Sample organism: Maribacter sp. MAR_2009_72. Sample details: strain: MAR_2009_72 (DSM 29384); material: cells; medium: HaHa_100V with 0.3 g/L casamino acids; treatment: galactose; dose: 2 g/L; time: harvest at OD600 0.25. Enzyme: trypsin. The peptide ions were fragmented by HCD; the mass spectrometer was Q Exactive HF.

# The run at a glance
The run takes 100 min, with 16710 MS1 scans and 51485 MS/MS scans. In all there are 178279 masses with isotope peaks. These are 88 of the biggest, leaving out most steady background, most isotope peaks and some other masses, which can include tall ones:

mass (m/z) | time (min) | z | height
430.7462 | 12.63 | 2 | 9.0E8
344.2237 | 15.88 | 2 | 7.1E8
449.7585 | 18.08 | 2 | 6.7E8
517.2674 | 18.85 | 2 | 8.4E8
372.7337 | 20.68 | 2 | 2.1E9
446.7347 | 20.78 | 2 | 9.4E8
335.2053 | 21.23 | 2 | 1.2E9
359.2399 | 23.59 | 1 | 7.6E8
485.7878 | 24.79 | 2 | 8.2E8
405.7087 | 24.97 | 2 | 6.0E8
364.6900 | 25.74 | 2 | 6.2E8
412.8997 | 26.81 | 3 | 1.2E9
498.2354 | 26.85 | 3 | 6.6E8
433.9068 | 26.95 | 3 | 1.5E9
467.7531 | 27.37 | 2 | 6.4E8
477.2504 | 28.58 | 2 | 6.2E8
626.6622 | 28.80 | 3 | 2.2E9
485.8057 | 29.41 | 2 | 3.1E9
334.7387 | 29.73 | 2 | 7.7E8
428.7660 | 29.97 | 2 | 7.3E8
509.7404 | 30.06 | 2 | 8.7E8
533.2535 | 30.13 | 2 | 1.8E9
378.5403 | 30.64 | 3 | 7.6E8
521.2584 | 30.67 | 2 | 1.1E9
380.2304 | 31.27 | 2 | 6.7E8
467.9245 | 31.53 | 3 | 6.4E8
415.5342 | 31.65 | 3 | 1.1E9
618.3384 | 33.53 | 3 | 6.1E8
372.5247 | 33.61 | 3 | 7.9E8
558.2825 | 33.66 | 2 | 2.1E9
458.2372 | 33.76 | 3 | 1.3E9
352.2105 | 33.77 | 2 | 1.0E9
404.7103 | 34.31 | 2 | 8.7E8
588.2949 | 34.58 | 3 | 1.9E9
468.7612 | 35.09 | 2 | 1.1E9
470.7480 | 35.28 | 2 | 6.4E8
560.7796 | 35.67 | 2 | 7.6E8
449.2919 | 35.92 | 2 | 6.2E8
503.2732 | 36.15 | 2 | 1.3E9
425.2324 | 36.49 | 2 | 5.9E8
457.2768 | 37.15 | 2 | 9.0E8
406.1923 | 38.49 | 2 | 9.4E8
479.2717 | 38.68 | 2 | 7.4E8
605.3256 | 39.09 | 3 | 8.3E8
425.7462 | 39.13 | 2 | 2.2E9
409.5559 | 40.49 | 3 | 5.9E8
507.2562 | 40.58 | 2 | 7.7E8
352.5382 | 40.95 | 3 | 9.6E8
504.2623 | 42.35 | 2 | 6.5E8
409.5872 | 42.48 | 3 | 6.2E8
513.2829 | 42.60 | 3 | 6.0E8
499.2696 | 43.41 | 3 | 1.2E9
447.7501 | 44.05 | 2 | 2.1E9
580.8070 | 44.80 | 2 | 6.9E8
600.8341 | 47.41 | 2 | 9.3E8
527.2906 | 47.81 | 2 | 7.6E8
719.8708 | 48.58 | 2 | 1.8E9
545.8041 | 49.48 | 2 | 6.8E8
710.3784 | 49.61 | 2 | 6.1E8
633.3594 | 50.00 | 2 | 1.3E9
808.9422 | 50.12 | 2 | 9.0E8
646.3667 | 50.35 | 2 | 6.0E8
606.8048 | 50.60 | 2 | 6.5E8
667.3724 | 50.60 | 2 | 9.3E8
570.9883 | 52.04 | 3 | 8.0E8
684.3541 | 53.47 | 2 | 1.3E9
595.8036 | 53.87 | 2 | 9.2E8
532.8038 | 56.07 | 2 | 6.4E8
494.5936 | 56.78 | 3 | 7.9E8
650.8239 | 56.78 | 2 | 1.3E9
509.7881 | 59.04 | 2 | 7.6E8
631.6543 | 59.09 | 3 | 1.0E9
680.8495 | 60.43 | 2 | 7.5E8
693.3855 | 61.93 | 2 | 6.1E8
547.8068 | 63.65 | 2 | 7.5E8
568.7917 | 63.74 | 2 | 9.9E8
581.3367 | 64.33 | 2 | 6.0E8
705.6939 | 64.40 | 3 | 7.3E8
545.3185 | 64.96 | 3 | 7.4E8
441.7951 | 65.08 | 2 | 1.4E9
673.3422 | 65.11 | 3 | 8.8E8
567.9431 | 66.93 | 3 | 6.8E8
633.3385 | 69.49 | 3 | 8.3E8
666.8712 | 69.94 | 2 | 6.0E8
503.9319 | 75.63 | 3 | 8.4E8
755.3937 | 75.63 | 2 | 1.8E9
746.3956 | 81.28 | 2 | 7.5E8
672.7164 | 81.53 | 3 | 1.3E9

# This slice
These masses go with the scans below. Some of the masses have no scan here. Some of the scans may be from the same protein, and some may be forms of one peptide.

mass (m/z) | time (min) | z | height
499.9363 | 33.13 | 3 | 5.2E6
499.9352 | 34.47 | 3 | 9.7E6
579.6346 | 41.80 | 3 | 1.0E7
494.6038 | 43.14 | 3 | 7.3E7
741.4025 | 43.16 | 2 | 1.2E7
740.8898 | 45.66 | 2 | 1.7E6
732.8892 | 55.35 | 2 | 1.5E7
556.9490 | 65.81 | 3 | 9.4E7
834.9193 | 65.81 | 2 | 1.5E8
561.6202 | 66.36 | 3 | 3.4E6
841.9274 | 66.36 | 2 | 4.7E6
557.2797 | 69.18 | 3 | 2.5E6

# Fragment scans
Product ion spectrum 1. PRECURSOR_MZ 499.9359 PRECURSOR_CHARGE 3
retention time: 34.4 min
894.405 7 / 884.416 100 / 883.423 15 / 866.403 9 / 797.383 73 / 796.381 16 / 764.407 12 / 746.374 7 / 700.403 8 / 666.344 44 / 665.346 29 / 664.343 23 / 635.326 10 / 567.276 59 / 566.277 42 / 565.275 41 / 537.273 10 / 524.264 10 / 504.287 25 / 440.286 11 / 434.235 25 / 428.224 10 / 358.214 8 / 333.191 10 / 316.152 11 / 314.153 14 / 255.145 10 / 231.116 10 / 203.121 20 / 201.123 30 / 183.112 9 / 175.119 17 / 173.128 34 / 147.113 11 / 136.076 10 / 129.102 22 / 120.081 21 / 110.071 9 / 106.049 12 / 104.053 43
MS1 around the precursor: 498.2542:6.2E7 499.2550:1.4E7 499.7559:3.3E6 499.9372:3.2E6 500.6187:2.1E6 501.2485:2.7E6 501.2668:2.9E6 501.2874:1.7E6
Labelled peaks:
mz,ion
104.053,imm. M
504.287,y4
129.102,y1-H2O
764.407,b8
440.286,y4-CH4SO
147.113,y1
537.273,b5
635.326,y5
110.071,imm. H
Proposed peptide: QHTAVVGAVMPLM(ox)K, 0.90
Protein: Ketol-acid reductoisomerase (NADP(+)) (ilvC, A0A1H4R2J9, Maribacter dokdonensis)

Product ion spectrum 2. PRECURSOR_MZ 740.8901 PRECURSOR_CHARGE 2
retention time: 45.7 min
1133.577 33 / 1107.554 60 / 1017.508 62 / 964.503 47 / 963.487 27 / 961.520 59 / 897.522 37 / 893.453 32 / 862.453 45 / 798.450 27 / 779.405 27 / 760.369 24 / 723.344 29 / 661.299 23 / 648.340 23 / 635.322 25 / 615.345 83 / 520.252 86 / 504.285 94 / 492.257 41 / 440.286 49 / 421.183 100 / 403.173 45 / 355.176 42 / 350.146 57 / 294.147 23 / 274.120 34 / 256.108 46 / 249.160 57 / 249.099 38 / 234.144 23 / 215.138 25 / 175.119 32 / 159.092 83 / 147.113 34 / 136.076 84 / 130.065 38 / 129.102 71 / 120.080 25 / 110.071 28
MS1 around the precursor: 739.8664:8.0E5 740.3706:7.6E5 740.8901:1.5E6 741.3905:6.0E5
Against scan 1, this peptide measures about 17.02 Da lighter. The peaks in common include scan 1's y1, y4 and y5. Moved by the same mass: that scan's b5 to 520.252.
Labelled peaks:
mz,ion
421.183,b4
504.285,y4
520.252,b5
129.102,y1-H2O
961.520,y9
350.146,b3
440.286,y4-CH4SO
862.453,y8
403.173,b4-H2O
492.257,a5
249.099,b2
897.522,y9-CH4SO
147.113,y1
110.071,imm. H
798.450,y8-CH4SO
635.322,y5
294.147,y2
Proposed peptide: (pyro)-QHTAVVGAVMPLM(ox)K, 0.99
Protein: Ketol-acid reductoisomerase (NADP(+)) (ilvC, A0A1H4R2J9, Maribacter dokdonensis)

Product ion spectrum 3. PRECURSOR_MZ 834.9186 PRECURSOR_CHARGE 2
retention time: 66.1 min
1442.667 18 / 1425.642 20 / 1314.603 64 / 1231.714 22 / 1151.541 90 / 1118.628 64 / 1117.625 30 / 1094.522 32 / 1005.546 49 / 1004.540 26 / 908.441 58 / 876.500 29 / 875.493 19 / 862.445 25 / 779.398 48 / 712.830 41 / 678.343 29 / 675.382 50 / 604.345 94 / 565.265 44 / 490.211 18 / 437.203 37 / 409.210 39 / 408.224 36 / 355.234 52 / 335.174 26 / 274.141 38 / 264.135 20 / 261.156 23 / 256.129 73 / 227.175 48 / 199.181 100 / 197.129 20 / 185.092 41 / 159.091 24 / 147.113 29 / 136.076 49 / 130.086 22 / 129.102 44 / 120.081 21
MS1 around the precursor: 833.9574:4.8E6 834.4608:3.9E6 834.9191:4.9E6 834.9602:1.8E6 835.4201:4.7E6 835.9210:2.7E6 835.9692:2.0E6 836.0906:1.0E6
Labelled peaks:
mz,ion
199.181,a2
1151.541,y10
1314.603,y11
908.441,y8
355.234,b3
136.076,imm. Y
227.175,b2
779.398,y7
565.265,y5
129.102,y1-H2O
712.830,y12-H2O++
1094.522,y9
678.343,y6
147.113,y1
335.174,y3
159.091,imm. W
130.086,y1-NH3
1425.642,y12-NH3
1442.667,y12
Proposed peptide: LIQYGWETITEGMK, 0.99
Protein: Ketol-acid reductoisomerase (NADP(+)) (ilvC, A0A1H4R2J9, Maribacter dokdonensis)
Probable second peptide in the scan: TTAYIIETVAPVFNK [z=2] - y2 261.156, b3 274.141, y3 408.224, b4 437.203, y5 604.345, y6 675.382, y8 875.493, y9 1004.540, y10 1117.625

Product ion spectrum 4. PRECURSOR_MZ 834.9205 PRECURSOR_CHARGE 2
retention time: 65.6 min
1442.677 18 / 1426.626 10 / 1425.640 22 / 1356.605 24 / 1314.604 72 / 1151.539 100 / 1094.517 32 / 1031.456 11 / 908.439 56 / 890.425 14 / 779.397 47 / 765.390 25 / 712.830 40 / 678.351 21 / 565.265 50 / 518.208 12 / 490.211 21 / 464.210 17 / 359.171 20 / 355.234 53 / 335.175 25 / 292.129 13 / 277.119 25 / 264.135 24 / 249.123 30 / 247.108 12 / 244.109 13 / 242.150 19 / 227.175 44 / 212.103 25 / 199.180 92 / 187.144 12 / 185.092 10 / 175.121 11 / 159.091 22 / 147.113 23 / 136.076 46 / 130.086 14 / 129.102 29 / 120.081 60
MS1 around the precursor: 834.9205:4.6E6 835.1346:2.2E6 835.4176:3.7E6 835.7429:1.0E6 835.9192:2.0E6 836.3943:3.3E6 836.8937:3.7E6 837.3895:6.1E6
The same precursor as scan 3. Shared peaks include that scan's y3, y5, y6, y7, y8, y9, y10 and y11.
Labelled peaks:
mz,ion
1151.539,y10
199.180,a2
1314.604,y11
908.439,y8
355.234,b3
565.265,y5
779.397,y7
136.076,imm. Y
227.175,b2
712.830,y12-H2O++
1094.517,y9
129.102,y1-H2O
335.175,y3
264.135,int(QY-CO)
147.113,y1
159.091,imm. W
1425.640,y12-NH3
678.351,y6
242.150,int(IQ)
130.086,y1-NH3
292.129,int(QY)
244.109,int(GW)
Proposed peptide: LIQYGWETITEGMK, 0.99
Protein: Ketol-acid reductoisomerase (NADP(+)) (ilvC, A0A1H4R2J9, Maribacter dokdonensis)

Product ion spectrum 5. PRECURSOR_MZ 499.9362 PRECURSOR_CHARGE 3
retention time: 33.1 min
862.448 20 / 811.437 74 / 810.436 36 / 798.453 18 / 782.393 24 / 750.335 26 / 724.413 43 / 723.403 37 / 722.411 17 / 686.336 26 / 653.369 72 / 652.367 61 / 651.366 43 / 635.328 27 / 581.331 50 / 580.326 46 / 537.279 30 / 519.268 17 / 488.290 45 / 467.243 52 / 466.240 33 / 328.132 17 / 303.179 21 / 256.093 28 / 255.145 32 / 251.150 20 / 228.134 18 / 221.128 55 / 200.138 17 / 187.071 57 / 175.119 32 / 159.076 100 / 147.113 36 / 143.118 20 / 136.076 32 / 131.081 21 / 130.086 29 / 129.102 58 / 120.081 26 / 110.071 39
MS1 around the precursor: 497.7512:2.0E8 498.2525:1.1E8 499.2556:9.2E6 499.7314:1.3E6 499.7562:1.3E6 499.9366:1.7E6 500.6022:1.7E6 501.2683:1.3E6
Same precursor as scan 1. A modification may sit on another residue here, which would move the fragments between the two sites. Shared peaks include scan 1's b5, y1 and y5.
Labelled peaks:
mz,ion
129.102,y1-H2O
488.290,y4
110.071,imm. H
147.113,y1
537.279,b5
130.086,y1-NH3
635.328,y5
862.448,y8
798.453,y8-CH4SO
519.268,b5-H2O
Proposed peptide: QHTAVVGAVM(ox)PLMK, 0.90
Protein: Ketol-acid reductoisomerase (NADP(+)) (ilvC, A0A1H4R2J9, Maribacter dokdonensis)

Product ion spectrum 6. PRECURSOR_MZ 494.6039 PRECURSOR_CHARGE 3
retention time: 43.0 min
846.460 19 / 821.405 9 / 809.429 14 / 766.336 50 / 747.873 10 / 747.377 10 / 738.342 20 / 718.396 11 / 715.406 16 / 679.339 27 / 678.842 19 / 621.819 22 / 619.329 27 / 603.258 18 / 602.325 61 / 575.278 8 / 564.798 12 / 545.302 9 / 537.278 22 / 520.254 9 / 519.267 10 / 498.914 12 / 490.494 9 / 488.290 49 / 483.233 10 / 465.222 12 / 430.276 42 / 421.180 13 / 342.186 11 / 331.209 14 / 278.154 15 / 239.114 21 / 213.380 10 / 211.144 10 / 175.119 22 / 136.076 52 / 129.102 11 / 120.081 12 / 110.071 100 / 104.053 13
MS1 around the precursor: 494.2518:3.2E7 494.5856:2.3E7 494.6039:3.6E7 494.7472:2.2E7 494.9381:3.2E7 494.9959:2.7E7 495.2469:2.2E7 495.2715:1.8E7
Compared with scan 1, the neutral mass is about 16.00 Da lighter. Shared peaks include scan 1's b5. Moved by the same mass: scan 1's y4 to 488.290, y5 to 619.329.
Labelled peaks:
mz,ion
110.071,imm. H
488.290,y4
619.329,y5
537.278,b5
846.460,y8
278.154,y2
104.053,imm. M
421.180,b4-NH3
129.102,y1-H2O
718.396,y6
342.186,int(MPL)
519.267,b5-H2O
747.377,b8-NH3
520.254,b5-NH3
Proposed peptide: QHTAVVGAVMPLMK, 0.90
Protein: Ketol-acid reductoisomerase (NADP(+)) (ilvC, A0A1H4R2J9, Maribacter dokdonensis)

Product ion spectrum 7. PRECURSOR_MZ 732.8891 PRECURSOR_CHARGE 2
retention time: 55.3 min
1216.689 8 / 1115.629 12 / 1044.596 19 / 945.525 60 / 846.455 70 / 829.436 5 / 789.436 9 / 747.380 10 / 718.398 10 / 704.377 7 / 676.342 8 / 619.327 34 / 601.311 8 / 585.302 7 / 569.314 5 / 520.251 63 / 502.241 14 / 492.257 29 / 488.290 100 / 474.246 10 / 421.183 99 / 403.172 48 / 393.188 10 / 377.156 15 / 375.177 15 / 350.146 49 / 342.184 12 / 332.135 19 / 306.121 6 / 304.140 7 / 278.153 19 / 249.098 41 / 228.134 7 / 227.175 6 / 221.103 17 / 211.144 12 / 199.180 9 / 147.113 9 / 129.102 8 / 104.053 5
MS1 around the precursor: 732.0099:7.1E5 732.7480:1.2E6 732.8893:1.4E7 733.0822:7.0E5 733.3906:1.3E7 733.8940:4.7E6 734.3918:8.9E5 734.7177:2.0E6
Compared with scan 2, the neutral mass is about 16.00 Da lighter. Shared peaks include scan 2's b2, b3, b4, b5 and y1. Shifted by that mass: that scan's y2 to 278.153, y4 to 488.290, y9 to 945.525.
Labelled peaks:
mz,ion
488.290,y4
421.183,b4
846.455,b9
520.251,b5
945.525,y9
350.146,b3
403.172,b4-H2O
249.098,b2
492.257,a5
278.153,y2
1044.596,y10
332.135,b3-H2O
221.103,a2
502.241,b5-H2O
342.184,int(MPL)
1115.629,y11
211.144,int(PL)
747.380,b8
718.398,y6
393.188,a4
147.113,y1
789.436,y7
1216.689,y12
676.342,b7
601.311,b6-H2O
129.102,y1-H2O
228.134,int(VGA)
104.053,imm. M
Proposed peptide: (pyro)-QHTAVVGAVMPLMK, 0.99
Protein: Ketol-acid reductoisomerase (NADP(+)) (ilvC, A0A1H4R2J9, Maribacter dokdonensis)

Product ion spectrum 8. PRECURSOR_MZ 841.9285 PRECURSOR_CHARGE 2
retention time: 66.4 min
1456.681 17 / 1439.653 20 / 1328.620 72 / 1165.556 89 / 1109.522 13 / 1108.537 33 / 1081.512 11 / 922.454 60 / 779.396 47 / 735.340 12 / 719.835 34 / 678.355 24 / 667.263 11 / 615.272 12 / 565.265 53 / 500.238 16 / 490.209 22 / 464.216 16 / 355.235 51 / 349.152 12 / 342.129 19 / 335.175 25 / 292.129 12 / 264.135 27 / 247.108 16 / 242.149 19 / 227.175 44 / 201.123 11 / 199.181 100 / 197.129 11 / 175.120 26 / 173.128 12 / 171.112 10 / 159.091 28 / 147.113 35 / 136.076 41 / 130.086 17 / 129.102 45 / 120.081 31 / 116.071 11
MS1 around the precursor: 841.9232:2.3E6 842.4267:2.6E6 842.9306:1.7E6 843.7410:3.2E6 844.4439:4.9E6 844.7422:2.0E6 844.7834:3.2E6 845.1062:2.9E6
Compared with scan 4, this peptide measures about 14.02 Da heavier. The peaks in common include that scan's b2, b3, y1, y3, y5, y6 and y7. Shifted by that mass: that scan's y8 to 922.454, y9 to 1108.537, y10 to 1165.556, y11 to 1328.620.
Labelled peaks:
mz,ion
199.181,a2
1165.556,y10
1328.620,y11
922.454,y8
565.265,y5
355.235,b3
779.396,y7
129.102,y1-H2O
227.175,b2
136.076,imm. Y
147.113,y1
719.835,y12-H2O++
1108.537,y9
159.091,imm. W
264.135,int(QY-CO)
335.175,y3
678.355,y6
1439.653,y12-NH3
242.149,int(IQ)
130.086,y1-NH3
1456.681,y12
464.216,y4
292.129,int(QY)
349.152,int(QYG)
Proposed peptide: LIQYGWE(me)TITEGMK, 0.90
Protein: Ketol-acid reductoisomerase (NADP(+)) (ilvC, A0A1H4R2J9, Maribacter dokdonensis)

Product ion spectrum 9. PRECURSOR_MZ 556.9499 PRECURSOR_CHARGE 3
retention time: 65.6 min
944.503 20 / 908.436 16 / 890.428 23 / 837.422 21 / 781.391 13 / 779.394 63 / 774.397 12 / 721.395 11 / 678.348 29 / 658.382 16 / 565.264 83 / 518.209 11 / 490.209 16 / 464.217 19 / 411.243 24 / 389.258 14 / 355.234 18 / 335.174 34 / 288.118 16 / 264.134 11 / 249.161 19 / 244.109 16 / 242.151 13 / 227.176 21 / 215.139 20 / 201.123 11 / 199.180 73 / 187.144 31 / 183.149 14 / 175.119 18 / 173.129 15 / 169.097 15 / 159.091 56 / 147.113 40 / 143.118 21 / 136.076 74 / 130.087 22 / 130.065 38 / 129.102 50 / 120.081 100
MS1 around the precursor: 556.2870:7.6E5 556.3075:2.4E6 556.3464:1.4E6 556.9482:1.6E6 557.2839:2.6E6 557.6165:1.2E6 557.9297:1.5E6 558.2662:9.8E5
Same neutral mass as scan 4, in a different charge state and at about the same time. Recurring here: that scan's b2, b3, y1, y3, y5, y6, y7 and y8.
Labelled peaks:
mz,ion
565.264,y5
136.076,imm. Y
199.180,a2
779.394,y7
159.091,imm. W
129.102,y1-H2O
147.113,y1
335.174,y3
187.144,int(TI-CO)
678.348,y6
130.087,y1-NH3
227.176,b2
215.139,int(TI)
464.217,y4
355.234,b3
288.118,int(TEG)
244.109,int(GW)
908.436,y8
242.151,int(IQ)
Proposed peptide: LIQYGWETITEGMK, 0.99
Protein: Ketol-acid reductoisomerase (NADP(+)) (ilvC, A0A1H4R2J9, Maribacter dokdonensis)

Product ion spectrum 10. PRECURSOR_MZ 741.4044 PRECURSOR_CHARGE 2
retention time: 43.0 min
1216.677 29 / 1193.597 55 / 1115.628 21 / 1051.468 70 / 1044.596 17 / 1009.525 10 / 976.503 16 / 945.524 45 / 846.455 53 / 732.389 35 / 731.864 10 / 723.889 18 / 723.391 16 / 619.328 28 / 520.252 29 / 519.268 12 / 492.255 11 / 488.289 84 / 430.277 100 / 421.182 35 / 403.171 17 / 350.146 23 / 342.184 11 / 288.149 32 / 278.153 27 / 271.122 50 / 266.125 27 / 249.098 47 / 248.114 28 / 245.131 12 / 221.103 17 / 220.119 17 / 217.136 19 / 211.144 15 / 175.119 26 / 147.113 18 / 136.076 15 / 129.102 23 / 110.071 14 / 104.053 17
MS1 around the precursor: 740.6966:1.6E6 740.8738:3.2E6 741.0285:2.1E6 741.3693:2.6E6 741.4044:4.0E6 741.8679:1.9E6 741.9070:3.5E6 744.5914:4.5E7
Same neutral mass as scan 6, at another charge and at about the same time. The peaks in common include that scan's y2, y4, y5 and y8.
Labelled peaks:
mz,ion
488.289,y4
846.455,y8
249.098,b2-NH3
945.524,y9
421.182,b4-NH3
732.389,precursor-H2O++
520.252,b5-NH3
1216.677,y12
619.328,y5
248.114,b2-H2O
266.125,b2
278.153,y2
129.102,y1-H2O
350.146,b3-NH3
1115.628,y11
217.136,int(LM-CO)
147.113,y1
104.053,imm. M
1044.596,y10
976.503,b10-H2O
211.144,int(PL)
110.071,imm. H
245.131,int(LM)
519.268,b5-H2O
342.184,int(MPL)
Proposed peptide: QHTAVVGAVMPLMK, 0.99
Protein: Ketol-acid reductoisomerase (NADP(+)) (ilvC, A0A1H4R2J9, Maribacter dokdonensis)

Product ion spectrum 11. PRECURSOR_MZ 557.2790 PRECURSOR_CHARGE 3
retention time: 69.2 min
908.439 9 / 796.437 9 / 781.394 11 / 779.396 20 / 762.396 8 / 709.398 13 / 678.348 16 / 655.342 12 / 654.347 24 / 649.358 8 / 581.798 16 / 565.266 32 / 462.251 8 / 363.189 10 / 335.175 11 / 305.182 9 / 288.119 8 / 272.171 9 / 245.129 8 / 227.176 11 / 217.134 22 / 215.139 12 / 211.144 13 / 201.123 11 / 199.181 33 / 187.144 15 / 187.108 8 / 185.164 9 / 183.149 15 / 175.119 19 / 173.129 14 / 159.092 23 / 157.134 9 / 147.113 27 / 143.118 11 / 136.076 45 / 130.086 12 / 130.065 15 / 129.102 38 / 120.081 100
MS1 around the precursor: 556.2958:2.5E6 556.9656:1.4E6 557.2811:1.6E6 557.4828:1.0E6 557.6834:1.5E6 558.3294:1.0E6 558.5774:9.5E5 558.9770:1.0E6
Labelled peaks:
mz,ion
136.076,imm. Y
129.102,y1-H2O
199.181,a2
565.266,y5
147.113,y1
159.092,imm. W
779.396,y7
678.348,y6
130.086,y1-NH3
227.176,b2
335.175,y3
908.439,y8
288.119,int(TEG)
Proposed peptide: LIQYGWETITEGMK selected as M+1, 0.70; or LIQ(deam)YGWETITEGMK, 0.25
The 1 Da shift has two readings: isotope or deamidation.
Protein: Ketol-acid reductoisomerase (NADP(+)) (ilvC, A0A1H4R2J9, Maribacter dokdonensis)

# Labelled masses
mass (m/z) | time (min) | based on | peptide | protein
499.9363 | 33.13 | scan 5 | QHTAVVGAVM(ox)PLMK | ilvC
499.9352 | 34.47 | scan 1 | QHTAVVGAVMPLM(ox)K | ilvC
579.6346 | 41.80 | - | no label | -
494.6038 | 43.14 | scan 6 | QHTAVVGAVMPLMK | ilvC
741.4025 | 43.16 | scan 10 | QHTAVVGAVMPLMK | ilvC
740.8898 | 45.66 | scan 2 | (pyro)-QHTAVVGAVMPLM(ox)K | ilvC
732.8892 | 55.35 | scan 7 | (pyro)-QHTAVVGAVMPLMK | ilvC
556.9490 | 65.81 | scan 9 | LIQYGWETITEGMK | ilvC
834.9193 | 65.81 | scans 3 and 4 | LIQYGWETITEGMK | ilvC
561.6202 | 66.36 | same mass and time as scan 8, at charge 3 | LIQYGWE(me)TITEGMK | ilvC
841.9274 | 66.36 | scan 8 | LIQYGWE(me)TITEGMK | ilvC
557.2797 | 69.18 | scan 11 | LIQYGWETITEGMK selected as M+1 (uncertain) | ilvC

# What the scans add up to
- Scans 1, 2, 3, 4, 5, 6, 7, 8, 9, 10 and 11: 2 peptides of Ketol-acid reductoisomerase (NADP(+)) (ilvC, A0A1H4R2J9, Maribacter dokdonensis). These scans cover residues 110-123 and 253-266 of its 491 residues.